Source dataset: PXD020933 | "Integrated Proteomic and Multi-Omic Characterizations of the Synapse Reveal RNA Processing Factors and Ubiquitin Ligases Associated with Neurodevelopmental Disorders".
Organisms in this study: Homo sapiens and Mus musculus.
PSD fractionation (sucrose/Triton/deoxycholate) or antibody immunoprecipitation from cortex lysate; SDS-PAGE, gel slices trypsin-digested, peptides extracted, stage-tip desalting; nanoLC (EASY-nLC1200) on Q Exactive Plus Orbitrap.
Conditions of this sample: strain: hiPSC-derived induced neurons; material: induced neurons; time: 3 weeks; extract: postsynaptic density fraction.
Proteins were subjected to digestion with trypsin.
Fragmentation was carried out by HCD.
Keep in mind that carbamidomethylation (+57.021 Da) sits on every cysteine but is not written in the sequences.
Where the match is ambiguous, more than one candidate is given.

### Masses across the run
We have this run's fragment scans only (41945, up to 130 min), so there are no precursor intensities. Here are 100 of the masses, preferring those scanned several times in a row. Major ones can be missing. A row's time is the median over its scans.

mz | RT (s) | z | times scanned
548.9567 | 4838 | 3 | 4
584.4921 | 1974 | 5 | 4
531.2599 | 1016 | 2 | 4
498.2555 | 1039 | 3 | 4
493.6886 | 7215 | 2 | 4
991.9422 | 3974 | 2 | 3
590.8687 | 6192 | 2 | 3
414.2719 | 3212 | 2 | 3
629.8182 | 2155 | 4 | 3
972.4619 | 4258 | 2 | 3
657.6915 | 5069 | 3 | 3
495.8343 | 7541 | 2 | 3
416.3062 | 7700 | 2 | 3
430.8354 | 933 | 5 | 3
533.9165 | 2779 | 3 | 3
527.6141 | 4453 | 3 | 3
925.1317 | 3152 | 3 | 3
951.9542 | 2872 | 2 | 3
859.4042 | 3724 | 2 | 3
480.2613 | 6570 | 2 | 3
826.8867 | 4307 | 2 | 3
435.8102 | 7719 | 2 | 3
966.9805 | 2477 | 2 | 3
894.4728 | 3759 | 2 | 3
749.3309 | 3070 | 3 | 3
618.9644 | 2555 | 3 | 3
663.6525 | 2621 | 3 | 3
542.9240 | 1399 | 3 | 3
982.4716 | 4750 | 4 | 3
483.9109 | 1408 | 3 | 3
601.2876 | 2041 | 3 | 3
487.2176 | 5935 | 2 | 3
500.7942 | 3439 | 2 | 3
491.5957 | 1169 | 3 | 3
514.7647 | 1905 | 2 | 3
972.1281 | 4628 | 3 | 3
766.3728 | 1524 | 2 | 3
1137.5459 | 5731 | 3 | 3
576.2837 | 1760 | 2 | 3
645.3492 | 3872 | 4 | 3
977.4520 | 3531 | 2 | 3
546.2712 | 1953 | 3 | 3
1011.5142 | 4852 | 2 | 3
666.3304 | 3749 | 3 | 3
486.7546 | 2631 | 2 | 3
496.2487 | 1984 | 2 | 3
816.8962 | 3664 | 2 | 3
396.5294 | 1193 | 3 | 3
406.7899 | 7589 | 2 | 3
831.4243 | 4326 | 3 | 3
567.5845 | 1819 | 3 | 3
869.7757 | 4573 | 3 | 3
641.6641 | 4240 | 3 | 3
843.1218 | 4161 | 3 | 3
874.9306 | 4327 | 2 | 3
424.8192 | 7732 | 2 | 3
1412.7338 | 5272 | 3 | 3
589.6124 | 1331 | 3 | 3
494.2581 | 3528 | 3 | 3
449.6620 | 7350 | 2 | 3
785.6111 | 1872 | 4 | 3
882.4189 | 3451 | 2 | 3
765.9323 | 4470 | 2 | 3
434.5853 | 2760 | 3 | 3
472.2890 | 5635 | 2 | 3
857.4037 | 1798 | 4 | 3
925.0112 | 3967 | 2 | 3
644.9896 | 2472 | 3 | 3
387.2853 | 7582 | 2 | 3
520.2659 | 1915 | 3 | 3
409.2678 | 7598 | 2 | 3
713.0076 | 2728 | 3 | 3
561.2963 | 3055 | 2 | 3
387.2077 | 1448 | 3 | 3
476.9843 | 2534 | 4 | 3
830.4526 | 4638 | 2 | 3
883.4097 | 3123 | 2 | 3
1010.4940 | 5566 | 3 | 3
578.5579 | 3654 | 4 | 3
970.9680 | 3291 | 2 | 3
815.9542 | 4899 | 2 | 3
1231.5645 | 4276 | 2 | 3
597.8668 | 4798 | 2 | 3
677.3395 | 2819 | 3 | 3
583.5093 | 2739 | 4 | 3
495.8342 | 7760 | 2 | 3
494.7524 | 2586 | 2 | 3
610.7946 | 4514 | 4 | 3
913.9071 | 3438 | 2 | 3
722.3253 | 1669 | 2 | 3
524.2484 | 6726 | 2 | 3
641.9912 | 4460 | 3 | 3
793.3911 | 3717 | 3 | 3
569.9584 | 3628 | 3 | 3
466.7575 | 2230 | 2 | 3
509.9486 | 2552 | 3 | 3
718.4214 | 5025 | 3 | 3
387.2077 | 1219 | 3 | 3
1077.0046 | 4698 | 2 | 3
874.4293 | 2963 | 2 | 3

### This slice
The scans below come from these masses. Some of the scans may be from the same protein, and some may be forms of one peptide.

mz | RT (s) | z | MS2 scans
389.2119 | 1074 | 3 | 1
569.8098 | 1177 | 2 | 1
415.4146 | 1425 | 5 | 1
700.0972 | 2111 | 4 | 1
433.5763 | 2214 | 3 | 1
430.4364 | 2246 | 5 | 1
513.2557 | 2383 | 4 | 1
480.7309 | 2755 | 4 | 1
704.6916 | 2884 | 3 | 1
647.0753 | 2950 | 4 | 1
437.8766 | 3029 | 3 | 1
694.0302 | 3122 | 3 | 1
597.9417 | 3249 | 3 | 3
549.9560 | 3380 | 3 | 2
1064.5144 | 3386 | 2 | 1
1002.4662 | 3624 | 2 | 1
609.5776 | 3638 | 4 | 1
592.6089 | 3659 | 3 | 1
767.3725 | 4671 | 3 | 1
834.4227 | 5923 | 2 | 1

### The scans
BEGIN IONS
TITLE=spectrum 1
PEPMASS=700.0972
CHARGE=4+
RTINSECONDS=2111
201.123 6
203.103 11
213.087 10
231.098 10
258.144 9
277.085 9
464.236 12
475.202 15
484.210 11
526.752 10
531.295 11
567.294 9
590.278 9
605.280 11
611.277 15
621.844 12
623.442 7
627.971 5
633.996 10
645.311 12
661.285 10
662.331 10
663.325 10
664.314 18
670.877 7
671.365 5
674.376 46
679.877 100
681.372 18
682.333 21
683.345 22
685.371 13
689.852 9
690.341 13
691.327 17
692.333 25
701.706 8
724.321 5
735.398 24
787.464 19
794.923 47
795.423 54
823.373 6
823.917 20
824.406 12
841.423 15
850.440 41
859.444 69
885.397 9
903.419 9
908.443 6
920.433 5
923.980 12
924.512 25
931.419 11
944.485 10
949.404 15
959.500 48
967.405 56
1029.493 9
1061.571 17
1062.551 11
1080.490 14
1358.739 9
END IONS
Sequence: M[+15.9949]ETKTESSGIETEPTVHHLPLSTEK
How sure: 0.99
Peak identities: internal TV (201.123) | internal ET-CO (203.103) | b2-CH4SO (213.087) | internal ET (231.098) | y2-H2O (258.144) | b2 (277.085) | y4 (464.236) | b9-H2O++ (475.202) | b9++ (484.210) | y9++ (531.295) | b11++ (605.280) | y12-H2O++ (670.877) | y12-NH3++ (671.365) | y6 (674.376) | y12++ (679.877) | y13-H2O++ (735.398) | y7 (787.464) | y14++ (794.923) | y14++ 13C (795.423) | b23+++ (841.423) | y15-H2O++ (850.440) | y15++ (859.444) | y8 (924.512) | y17++ (944.485) | b9-H2O (949.404) | b9 (967.405) | y9 (1061.571) | b10 (1080.490) | y12 (1358.739)

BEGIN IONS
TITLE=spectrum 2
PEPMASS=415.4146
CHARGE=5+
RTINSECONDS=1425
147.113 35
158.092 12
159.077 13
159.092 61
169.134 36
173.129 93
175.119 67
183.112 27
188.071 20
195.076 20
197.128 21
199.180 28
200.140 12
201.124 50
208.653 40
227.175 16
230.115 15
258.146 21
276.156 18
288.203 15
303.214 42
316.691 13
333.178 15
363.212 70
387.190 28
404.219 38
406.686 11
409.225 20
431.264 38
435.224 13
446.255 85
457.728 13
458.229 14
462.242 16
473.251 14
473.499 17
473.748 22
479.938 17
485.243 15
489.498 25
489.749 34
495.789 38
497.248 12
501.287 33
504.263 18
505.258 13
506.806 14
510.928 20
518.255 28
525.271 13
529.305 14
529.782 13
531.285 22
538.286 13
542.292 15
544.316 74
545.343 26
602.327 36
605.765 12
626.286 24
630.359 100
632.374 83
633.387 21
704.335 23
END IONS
Sequence: TQDDLM[+15.9949]KHQTNISELKR
How sure: 0.90
Peak identities: y1-NH3 (158.092) | y1 (175.119) | y3-NH3++ (200.140) | y3++ (208.653) | b2 (230.115) | y2 (303.214) | y5++ (316.691) | y10+++ (409.225) | y4 (545.343) | y5 (632.374)
Probably mixed in: KGDLQWNAGEK [z=3] - y1 (147.113) | y2 (276.156) | y3 (333.178) | y5 (518.255) | b5 (542.292) | y6 (704.335)

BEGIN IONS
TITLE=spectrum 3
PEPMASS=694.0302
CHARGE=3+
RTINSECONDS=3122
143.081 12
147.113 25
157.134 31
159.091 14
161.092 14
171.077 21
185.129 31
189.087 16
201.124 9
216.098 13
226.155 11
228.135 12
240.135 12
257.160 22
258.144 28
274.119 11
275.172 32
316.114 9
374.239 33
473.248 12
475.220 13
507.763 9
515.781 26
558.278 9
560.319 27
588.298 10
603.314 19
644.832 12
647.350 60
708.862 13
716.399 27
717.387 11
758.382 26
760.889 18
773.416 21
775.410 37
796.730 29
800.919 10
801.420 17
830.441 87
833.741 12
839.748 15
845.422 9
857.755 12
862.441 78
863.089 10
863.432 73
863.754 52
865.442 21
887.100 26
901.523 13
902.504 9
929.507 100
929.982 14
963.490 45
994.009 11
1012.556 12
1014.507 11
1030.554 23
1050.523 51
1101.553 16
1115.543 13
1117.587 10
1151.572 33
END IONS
Sequence: KPTEFIGGVTSTSQSWVQK
How sure: 0.99
Peak identities: y1 (147.113) | W immonium (159.091) | internal TS-CO (161.092) | internal TS-H2O (171.077) | internal TS (189.087) | internal VT (201.124) | internal SQ (216.098) | b2 (226.155) | internal VQ (228.135) | y2-H2O (257.160) | y2-NH3 (258.144) | internal SW (274.119) | y2 (275.172) | y3 (374.239) | y8-H2O++ (473.248) | internal PTEF (475.220) | b10++ (515.781) | y4 (560.319) | b5 (603.314) | y5 (647.350) | b14-NH3++ (708.862) | b6 (716.399) | y6-NH3 (758.382) | b15++ (760.889) | b7 (773.416) | y6 (775.410) | b8 (830.441) | y7-NH3 (845.422) | y7 (862.441) | b9 (929.507) | y8 (963.490) | b10-H2O (1012.556) | b10 (1030.554) | y9 (1050.523) | b11 (1117.587) | y10 (1151.572)

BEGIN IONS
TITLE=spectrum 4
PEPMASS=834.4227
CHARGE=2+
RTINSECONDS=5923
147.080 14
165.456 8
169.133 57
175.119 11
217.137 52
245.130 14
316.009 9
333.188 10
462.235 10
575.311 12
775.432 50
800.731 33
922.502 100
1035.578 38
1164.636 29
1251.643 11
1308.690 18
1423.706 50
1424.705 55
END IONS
Sequence: LMDGSEIFSLLESAR
How sure: 0.99
Peak identities: y1 (175.119) | a2 (217.137) | b2 (245.130) | y3 (333.188) | y4 (462.235) | y5 (575.311) | y7 (775.432) | y8 (922.502) | y9 (1035.578) | y10 (1164.636) | y11 (1251.643) | y12 (1308.690) | y13 (1423.706) | y13 13C (1424.705)

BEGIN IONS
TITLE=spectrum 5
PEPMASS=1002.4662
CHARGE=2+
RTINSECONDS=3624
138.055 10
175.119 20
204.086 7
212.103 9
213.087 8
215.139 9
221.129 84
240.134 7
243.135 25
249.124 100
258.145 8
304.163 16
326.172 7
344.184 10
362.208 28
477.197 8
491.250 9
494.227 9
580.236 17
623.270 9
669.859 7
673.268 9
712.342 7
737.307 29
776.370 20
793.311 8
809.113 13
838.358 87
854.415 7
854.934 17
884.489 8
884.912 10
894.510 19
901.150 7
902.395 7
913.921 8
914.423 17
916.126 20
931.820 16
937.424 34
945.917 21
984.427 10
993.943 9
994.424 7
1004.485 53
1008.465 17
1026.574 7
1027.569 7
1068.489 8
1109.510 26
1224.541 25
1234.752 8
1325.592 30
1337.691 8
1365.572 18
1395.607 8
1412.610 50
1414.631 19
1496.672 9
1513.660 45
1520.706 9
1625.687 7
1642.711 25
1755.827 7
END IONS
Sequence: TFLETSTDTAVTNEW[+31.9898]EK
How sure: 0.90
Peak identities: internal LE-CO (215.139) | a2 (221.129) | internal LE (243.135) | b2 (249.124) | y2-H2O (258.145) | internal LET-H2O (326.172) | internal LET (344.184) | b3 (362.208) | y3-NH3 (477.197) | b4 (491.250) | y3 (494.227) | y4 (623.270) | y5 (737.307) | y6 (838.358) | y7 (937.424) | prec-NH3++ (993.943) | y8 (1008.465) | y9 (1109.510) | y10 (1224.541) | y11 (1325.592) | y12-NH3 (1395.607) | y12 (1412.610) | y13 (1513.660) | y14-NH3 (1625.687) | y14 (1642.711)

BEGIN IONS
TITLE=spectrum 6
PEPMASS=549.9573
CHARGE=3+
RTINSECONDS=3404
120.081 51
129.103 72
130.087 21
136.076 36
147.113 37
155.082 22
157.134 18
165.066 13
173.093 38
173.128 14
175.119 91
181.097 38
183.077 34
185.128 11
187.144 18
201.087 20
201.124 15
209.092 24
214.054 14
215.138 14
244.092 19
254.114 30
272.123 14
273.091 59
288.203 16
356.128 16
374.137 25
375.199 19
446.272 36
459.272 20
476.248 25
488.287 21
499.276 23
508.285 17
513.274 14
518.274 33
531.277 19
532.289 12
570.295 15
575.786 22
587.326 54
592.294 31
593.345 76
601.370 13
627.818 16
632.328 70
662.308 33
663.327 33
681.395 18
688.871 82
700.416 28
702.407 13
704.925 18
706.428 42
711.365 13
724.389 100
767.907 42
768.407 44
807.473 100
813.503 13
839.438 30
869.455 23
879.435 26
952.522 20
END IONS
Sequence: [+42.0106]-ASALIDRPAPYFER
How sure: 0.70
Peak identities: F immonium (120.081) | Y immonium (136.076) | a2 (173.093) | y1 (175.119) | b2-H2O (183.077) | b2 (201.087) | b3-H2O (254.114) | b3 (272.123) | y8++ (518.274) | y9++ (575.786) | y10++ (632.328) | y11++ (688.871) | y12++ (724.389) | y13++ (767.907) | y13++ 13C (768.407) | y7 (879.435)

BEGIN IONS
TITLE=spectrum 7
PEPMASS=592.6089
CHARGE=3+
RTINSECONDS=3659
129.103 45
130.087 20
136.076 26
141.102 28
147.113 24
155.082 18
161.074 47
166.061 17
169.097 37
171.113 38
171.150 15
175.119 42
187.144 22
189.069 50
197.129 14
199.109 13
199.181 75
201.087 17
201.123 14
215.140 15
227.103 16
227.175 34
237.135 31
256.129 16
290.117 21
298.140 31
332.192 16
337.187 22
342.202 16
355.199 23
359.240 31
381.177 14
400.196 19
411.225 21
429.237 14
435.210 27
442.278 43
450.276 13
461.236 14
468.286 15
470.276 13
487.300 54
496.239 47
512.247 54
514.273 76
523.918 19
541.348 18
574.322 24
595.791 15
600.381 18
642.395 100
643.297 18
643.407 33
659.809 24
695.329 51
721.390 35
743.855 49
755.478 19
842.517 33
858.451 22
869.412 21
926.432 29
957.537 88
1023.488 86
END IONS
Sequence: GMTPAEAEMHFLENAK
How sure: 0.99
Peak identities: y1-H2O (129.103) | y1-NH3 (130.087) | y1 (147.113) | a2 (161.074) | b2 (189.069) | y2-NH3 (201.123) | b3 (290.117) | internal PAE (298.140) | y3 (332.192) | y4 (461.236) | y13+++ (496.239) | y5 (574.322) | y11++ (659.809) | y12++ (695.329) | y6 (721.390) | y13++ (743.855) | y7 (858.451)
Probably mixed in: VAIPASVLPGPEEPGGQR [z=3] - b2 (171.113) | y1 (175.119) | y5 (514.273) | y8 (869.412) | y9 (926.432) | y10 (1023.488)

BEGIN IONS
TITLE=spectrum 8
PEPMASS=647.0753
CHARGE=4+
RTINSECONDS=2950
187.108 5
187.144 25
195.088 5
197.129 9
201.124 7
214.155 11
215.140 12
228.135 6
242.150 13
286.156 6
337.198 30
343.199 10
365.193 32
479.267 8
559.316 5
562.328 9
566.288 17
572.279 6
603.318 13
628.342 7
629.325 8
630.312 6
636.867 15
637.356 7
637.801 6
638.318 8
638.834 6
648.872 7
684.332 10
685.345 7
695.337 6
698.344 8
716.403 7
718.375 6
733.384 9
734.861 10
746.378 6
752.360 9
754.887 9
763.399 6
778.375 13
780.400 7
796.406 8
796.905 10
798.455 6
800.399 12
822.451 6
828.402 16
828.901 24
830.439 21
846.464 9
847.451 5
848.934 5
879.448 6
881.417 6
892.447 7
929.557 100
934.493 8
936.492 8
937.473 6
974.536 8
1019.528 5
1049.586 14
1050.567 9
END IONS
Against scan 3, this peptide measures about 505.20 Da heavier. Shared peaks include that scan's b5, b6 and b8. Shifted by that mass: scan 3's y3 to 879.448 (y7 here).
Sequence: KPTEFIGGVTSTSQSWVQKM[+15.9949]ETK
How sure: 0.90
Peak identities: b5 (603.318) | y11++ (684.332) | b6 (716.403) | y12++ (734.861) | y13-CH4SO++ (746.378) | b15-NH3++ (752.360) | y13++ (778.375) | y6 (780.400) | y14-CH4SO++ (796.905) | y14++ (828.901) | b8 (830.439) | y7 (879.448)

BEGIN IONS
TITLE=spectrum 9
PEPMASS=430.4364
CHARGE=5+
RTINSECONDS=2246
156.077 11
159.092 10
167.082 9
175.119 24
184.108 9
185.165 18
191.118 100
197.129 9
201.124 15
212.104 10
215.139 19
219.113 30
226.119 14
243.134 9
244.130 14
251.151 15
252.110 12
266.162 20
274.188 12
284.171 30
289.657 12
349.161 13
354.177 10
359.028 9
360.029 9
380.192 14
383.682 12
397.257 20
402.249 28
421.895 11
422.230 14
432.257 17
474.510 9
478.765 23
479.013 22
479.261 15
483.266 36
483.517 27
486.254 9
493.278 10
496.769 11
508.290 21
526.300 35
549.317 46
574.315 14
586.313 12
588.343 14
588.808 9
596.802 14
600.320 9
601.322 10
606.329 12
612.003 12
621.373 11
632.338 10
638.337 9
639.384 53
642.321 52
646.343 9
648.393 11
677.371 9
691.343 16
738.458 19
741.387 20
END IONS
Sequence: FAPNHTKELEDKVIELHK
How sure: 0.90
Peak identities: a2 (191.118) | b2 (219.113) | y2-H2O (266.162) | y2 (284.171) | internal PNH (349.161) | internal ELH (380.192) | y3 (397.257) | internal LEDK (486.254) | internal IELH (493.278) | y4-H2O (508.290) | y4 (526.300) | y5-H2O (621.373) | y5 (639.384) | y6 (738.458)

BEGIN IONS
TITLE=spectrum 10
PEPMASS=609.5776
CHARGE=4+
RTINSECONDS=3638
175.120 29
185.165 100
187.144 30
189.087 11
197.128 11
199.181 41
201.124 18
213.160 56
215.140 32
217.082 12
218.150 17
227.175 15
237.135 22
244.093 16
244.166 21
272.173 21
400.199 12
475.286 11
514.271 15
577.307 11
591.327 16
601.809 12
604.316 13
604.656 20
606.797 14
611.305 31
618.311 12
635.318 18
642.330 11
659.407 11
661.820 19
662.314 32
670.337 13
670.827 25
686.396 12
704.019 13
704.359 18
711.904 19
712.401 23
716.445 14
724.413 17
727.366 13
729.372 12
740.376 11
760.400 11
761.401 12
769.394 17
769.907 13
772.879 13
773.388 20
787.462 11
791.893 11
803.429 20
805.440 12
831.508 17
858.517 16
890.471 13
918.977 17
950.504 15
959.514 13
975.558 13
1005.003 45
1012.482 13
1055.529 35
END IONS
Sequence: IVITGDADIDHDQALAQAIKEAK
How sure: 0.90
Peak identities: a2 (185.165) | y2-NH3 (201.124) | b2 (213.160) | y2 (218.150) | internal GDA (244.093) | y4 (475.286) | y6 (659.407) | y19+++ (670.337) | y20+++ (704.019) | y20+++ 13C (704.359) | y14-H2O++ (760.400) | y14++ (769.394) | y7 (787.462) | y8 (858.517) | y17++ (918.977) | y19++ (1005.003) | y20++ (1055.529)

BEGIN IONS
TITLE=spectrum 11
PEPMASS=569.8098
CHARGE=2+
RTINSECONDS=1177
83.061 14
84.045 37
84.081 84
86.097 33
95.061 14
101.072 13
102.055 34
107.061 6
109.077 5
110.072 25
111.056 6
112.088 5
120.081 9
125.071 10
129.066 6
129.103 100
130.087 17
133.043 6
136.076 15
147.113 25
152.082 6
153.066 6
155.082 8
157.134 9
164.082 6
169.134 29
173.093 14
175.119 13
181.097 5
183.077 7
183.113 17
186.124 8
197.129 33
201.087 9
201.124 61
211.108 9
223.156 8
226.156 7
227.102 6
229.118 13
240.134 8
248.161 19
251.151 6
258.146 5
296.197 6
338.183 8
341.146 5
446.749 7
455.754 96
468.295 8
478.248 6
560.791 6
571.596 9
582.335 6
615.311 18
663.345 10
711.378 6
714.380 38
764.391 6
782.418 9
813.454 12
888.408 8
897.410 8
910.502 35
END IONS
Sequence: EVPVVHTETK
How sure: 0.99
Peak identities: E-H2O immonium (84.045) | K-NH3 immonium (84.081) | a1 (102.055) | H immonium (110.072) | y1-H2O (129.103) | y1-NH3 (130.087) | y1 (147.113) | a2 (201.124) | b2-H2O (211.108) | b2 (229.118) | y2 (248.161) | internal VPV (296.197) | internal VHT (338.183) | y8-H2O++ (446.749) | y8++ (455.754) | y4 (478.248) | y5 (615.311) | internal PVVHTE (663.345) | y6 (714.380) | y7 (813.454) | y8 (910.502)

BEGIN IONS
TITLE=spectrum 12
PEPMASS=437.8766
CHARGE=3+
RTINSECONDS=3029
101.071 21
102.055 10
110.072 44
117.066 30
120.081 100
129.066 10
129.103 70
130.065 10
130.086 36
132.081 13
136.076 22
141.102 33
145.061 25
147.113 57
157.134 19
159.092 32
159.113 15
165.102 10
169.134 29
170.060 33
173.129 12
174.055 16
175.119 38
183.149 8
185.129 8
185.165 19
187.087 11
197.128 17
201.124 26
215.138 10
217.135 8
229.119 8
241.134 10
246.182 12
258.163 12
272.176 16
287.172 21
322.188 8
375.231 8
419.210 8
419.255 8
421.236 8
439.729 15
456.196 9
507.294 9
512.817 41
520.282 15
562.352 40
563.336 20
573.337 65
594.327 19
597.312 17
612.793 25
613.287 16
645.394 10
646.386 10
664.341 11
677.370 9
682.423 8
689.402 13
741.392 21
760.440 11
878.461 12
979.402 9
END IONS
Sequence: SGAW[+31.9898]HFSFNVK
How sure: 0.90
Peak identities: H immonium (110.072) | a2 (117.066) | F immonium (120.081) | y1-H2O (129.103) | y1-NH3 (130.086) | b2 (145.061) | y1 (147.113) | W immonium (159.092) | y2 (246.182) | y7++ (439.729) | y4 (507.294) | y5 (594.327) | y10++ (612.793) | y6 (741.392) | y7 (878.461)

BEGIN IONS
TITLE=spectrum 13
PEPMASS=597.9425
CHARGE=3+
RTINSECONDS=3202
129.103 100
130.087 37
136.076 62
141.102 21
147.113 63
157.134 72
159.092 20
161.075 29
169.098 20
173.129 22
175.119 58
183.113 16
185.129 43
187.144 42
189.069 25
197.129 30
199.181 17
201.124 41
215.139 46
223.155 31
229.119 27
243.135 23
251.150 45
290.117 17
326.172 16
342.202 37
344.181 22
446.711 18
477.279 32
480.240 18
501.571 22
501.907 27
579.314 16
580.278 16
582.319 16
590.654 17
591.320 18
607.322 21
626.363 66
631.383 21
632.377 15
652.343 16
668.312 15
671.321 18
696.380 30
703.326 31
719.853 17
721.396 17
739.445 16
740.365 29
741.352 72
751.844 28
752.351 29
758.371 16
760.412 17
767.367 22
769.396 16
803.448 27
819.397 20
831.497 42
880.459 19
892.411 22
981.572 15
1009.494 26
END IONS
Compared with scan 7, this peptide measures about 16.00 Da heavier. The peaks in common include that scan's b2, b3, y1 and y6. Moved by the same mass, divided by the ion's charge: scan 7's y12++ to 703.326, y13+++ to 501.571.
Sequence: GMTPAEAEM[+15.9949]HFLENAK
How sure: 0.90
Peak identities: y1-H2O (129.103) | y1-NH3 (130.087) | y1 (147.113) | a2 (161.075) | b2 (189.069) | y2-NH3 (201.124) | b3 (290.117) | y13+++ (501.571) | y13+++ 13C (501.907) | y12-CH4SO++ (671.321) | y12++ (703.326) | y6 (721.396)
Probably mixed in: ITEIIPVTGPR [z=2] - y1 (175.119) | b2 (215.139) | b3 (344.181) | y6 (626.363) | y7 (739.445) | y9 (981.572)

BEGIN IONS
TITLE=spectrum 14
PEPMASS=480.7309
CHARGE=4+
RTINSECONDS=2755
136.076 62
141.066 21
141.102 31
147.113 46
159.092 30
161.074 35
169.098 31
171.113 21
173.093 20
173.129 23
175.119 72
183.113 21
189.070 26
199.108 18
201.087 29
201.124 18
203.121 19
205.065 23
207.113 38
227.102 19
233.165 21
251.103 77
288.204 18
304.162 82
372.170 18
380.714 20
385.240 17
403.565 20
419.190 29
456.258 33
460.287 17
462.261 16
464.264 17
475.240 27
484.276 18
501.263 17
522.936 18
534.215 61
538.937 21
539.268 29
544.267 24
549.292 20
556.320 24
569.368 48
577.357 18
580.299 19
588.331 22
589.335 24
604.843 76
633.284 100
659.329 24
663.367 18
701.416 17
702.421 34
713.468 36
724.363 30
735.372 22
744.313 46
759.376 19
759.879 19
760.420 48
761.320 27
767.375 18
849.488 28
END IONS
Sequence: GM[+15.9949]TPAEAEMHFLENAKK
How sure: 0.60
Also possible: GMTPAEAEM[+15.9949]HFLENAKK (prob. 0.30)
The site of the modification is ambiguous.
Peak identities (first sequence): b2-CH4SO (141.066) | y1 (147.113) | b2 (205.065) | y4 (460.287) | y14+++ (538.937) | y14+++ 13C (539.268) | y5 (589.335) | y11++ (659.329) | y6 (702.421) | y13++ (759.376) | y13++ 13C (759.879) | y7 (849.488)

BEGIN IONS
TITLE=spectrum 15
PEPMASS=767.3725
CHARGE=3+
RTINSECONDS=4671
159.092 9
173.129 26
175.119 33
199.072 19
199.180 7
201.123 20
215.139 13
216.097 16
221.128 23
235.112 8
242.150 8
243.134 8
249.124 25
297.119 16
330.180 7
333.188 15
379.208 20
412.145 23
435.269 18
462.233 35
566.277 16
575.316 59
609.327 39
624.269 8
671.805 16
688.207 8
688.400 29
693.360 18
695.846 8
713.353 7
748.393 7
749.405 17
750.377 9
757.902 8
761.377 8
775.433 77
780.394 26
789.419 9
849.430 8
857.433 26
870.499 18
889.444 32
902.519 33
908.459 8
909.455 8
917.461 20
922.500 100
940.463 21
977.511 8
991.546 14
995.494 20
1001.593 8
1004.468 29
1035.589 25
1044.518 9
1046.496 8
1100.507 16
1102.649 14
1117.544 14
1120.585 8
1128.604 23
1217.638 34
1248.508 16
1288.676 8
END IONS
Compared with scan 4, the neutral mass is about 632.26 Da heavier. Recurring here: scan 4's y1, y3, y4, y5, y7, y8 and y9.
Sequence: QSSGEKLM[+15.9949]DGSEIFSLLESAR
How sure: 0.90
Peak identities: y1 (175.119) | b2-NH3 (199.072) | b2 (216.097) | y3 (333.188) | y4 (462.233) | y5 (575.316) | b12-H2O++ (624.269) | y6 (688.400) | b7-NH3 (713.353) | prec-H2O+++ (761.377) | y7 (775.433) | y8 (922.500) | y9 (1035.589) | b12-NH3 (1248.508)

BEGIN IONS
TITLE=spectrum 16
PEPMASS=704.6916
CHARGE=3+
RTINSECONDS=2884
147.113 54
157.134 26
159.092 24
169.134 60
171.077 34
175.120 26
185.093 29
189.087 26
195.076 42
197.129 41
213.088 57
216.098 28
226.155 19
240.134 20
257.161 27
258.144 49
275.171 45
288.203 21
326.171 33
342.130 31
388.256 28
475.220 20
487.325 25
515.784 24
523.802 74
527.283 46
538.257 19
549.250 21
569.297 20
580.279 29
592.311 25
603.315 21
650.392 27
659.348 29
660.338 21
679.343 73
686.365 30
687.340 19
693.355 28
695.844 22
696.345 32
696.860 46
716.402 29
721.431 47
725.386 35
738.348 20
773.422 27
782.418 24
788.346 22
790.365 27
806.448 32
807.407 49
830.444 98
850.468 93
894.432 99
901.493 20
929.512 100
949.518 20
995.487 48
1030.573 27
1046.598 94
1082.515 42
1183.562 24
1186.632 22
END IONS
Compared with scan 3, this peptide measures about 31.98 Da heavier. Shared peaks include that scan's b5, b6, b7, b8, b9, b10++, y1 and y2. Shifted by that mass: scan 3's y4 to 592.311, y5 to 679.343, y6 to 807.407, y7 to 894.432, y8 to 995.487.
Sequence: KPTEFIGGVTSTSQSW[+31.9898]VQK
How sure: 0.90
Peak identities: y1 (147.113) | W immonium (159.092) | b2 (226.155) | y2-H2O (257.161) | y2-NH3 (258.144) | y2 (275.171) | internal PTEF (475.220) | b10++ (515.784) | y4 (592.311) | b5 (603.315) | y5 (679.343) | b6 (716.402) | b7 (773.422) | y6 (807.407) | b8 (830.444) | y7 (894.432) | b9 (929.512) | y8 (995.487) | y9 (1082.515) | y10 (1183.562)

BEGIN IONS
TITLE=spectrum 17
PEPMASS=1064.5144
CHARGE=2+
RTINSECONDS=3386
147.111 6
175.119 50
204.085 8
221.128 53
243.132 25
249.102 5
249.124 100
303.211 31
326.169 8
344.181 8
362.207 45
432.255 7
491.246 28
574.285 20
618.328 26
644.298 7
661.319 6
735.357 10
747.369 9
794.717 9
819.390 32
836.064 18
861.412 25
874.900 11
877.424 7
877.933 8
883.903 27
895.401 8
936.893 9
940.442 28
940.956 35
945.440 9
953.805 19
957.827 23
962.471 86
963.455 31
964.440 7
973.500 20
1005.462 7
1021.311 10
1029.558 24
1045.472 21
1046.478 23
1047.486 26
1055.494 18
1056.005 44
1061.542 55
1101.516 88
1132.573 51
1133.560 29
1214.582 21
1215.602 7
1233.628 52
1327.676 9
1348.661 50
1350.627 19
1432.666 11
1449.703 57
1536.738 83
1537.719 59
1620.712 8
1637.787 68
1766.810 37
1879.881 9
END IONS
Compared with scan 5, the neutral mass is about 124.10 Da heavier. Recurring here: that scan's b2, b3 and b4. Moved by the same mass: scan 5's y3 to 618.328 (y4 here), y4 to 747.369 (y5 here), y5 to 861.412 (y6 here), y6 to 962.471 (y7 here), y7 to 1061.542 (y8 here).
Sequence: TFLETSTDTAVTNEWEKR
How sure: 0.99
Peak identities: y1 (175.119) | a2 (221.128) | internal LE (243.132) | b2 (249.124) | y2 (303.211) | internal LET-H2O (326.169) | internal LET (344.181) | b3 (362.207) | y3 (432.255) | b4 (491.246) | b5-H2O (574.285) | y4 (618.328) | b6-H2O (661.319) | y5 (747.369) | y14++ (819.390) | y6 (861.412) | y15-H2O++ (874.900) | y15++ (883.903) | b8 (895.401) | y16++ (940.442) | y7-NH3 (945.440) | y7 (962.471) | y17-NH3++ (1005.462) | prec-H2O++ (1055.494) | prec-NH3++ (1056.005) | y8 (1061.542) | y9 (1132.573) | y10-H2O (1215.602) | y10 (1233.628) | y11 (1348.661) | y12-NH3 (1432.666) | y12 (1449.703) | y13 (1536.738) | y14 (1637.787) | y15 (1766.810) | y16 (1879.881)

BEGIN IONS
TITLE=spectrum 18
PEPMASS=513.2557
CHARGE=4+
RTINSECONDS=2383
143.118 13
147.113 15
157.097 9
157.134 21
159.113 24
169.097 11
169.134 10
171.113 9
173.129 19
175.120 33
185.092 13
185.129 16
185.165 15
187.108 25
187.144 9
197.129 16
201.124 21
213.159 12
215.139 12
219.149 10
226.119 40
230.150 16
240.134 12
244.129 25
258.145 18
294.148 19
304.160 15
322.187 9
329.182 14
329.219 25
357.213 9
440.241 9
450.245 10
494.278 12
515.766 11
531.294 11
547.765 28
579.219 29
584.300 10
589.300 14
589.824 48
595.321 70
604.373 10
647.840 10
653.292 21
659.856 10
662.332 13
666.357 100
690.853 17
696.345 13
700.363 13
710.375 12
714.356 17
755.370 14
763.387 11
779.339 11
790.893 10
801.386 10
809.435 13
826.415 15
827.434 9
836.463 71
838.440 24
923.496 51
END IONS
Sequence: ALHQYTLEPSEKPFDM[+15.9949]K
How sure: 0.99
Peak identities: y1 (147.113) | a2 (157.134) | b2 (185.129) | y2-CH4SO (230.150) | y2 (294.148) | b3 (322.187) | b4 (450.245) | y9-CH4SO++ (515.766) | y9++ (547.765) | y5-CH4SO (589.300) | y5 (653.292) | b12-NH3++ (690.853) | b6-H2O (696.345) | b6 (714.356) | y6-H2O (763.387) | b7-H2O (809.435) | b7 (827.434)

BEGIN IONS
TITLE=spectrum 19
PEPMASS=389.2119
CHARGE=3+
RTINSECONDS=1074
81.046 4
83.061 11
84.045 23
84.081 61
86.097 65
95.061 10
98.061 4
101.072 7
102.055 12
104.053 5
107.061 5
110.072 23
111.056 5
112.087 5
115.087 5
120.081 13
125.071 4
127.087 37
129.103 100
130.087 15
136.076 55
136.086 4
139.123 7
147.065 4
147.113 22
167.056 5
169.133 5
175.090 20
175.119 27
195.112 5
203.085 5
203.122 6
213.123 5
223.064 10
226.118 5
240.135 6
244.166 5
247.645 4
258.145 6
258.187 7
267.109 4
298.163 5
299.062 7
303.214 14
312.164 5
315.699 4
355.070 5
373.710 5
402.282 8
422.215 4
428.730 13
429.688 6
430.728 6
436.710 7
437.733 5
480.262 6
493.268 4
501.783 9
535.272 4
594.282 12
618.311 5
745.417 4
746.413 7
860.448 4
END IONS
Sequence: YKEDDLVKR
How sure: 0.99
Peak identities: E-H2O immonium (84.045) | K-NH3 immonium (84.081) | L/I immonium (86.097) | E immonium (102.055) | R-NH3 immonium (112.087) | Y immonium (136.076) | y1 (175.119) | y4++ (258.187) | y2 (303.214) | y5++ (315.699) | y3 (402.282) | y7-H2O++ (428.730) | y7++ (437.733) | y8-NH3++ (493.268) | y8++ (501.783) | y6 (745.417)

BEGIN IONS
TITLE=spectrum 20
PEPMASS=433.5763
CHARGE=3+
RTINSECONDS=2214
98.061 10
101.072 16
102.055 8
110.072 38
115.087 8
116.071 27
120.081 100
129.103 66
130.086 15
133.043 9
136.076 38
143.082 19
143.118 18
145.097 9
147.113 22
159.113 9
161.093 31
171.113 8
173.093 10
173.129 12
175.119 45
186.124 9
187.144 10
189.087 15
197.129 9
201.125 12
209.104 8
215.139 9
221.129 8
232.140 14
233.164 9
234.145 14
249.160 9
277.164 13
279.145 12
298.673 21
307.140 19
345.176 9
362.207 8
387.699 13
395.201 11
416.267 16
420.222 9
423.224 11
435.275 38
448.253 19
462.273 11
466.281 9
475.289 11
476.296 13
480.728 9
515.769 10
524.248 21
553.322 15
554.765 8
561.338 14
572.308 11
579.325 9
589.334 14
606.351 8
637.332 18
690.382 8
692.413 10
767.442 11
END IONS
Sequence: GKLYFTNLQSK
How sure: 0.99
Peak identities: Q immonium (101.072) | F immonium (120.081) | y1-H2O (129.103) | y1-NH3 (130.086) | Y immonium (136.076) | y1 (147.113) | y3-NH3++ (173.093) | b2 (186.124) | y2 (234.145) | y3-NH3 (345.176) | y3 (362.207) | b4 (462.273) | y4 (475.289) | y5-NH3 (572.308) | y5 (589.334) | y6 (690.382)

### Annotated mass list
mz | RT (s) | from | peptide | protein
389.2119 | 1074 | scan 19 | YKEDDLVKR | TMEM63B
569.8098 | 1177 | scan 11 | EVPVVHTETK | EPB41L3
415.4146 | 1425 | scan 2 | TQDDLM[+15.9949]KHQTNISELKR | EPB41L3
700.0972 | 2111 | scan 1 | M[+15.9949]ETKTESSGIETEPTVHHLPLSTEK | EPB41L3
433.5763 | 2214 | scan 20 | GKLYFTNLQSK | TMEM63B
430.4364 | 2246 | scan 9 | FAPNHTKELEDKVIELHK | EPB41L3
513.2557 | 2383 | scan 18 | ALHQYTLEPSEKPFDM[+15.9949]K | COPG2
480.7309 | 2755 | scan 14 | GM[+15.9949]TPAEAEMHFLENAKK (site uncertain) | EPB41L3
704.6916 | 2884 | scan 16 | KPTEFIGGVTSTSQSW[+31.9898]VQK | EPB41L3
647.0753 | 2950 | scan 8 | KPTEFIGGVTSTSQSWVQKM[+15.9949]ETK | EPB41L3
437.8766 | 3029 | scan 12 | SGAW[+31.9898]HFSFNVK | EPB41L3
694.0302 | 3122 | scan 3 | KPTEFIGGVTSTSQSWVQK | EPB41L3
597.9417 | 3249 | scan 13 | GMTPAEAEM[+15.9949]HFLENAK | EPB41L3
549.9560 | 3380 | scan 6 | [+42.0106]-ASALIDRPAPYFER (uncertain) | EPB41L3, if the peptide is right
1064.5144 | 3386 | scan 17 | TFLETSTDTAVTNEWEKR | EPB41L3
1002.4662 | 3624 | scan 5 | TFLETSTDTAVTNEW[+31.9898]EK | EPB41L3
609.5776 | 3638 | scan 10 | IVITGDADIDHDQALAQAIKEAK | EPB41L3
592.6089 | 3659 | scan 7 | GMTPAEAEMHFLENAK | EPB41L3
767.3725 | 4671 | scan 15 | QSSGEKLM[+15.9949]DGSEIFSLLESAR | EPB41L3
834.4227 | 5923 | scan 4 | LMDGSEIFSLLESAR | EPB41L3

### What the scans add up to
- Scans 1, 2, 3, 4, 5, 7, 8, 9, 10, 11, 12, 13, 14, 15, 16 and 17: 14 peptides of Band 4.1-like protein 3 (EPB41L3, Q9Y2J2). These scans cover residues 177-187, 255-272, 276-292, 724-758, 786-850, 974-983 and 1039-1061 of its 1087 residues. Scan 6 may belong here too.
- Scans 19 and 20: 2 peptides of Mechanosensitive cation channel TMEM63B (TMEM63B, Q5T3F8). These scans cover residues 232-240 and 294-304 of its 832 residues.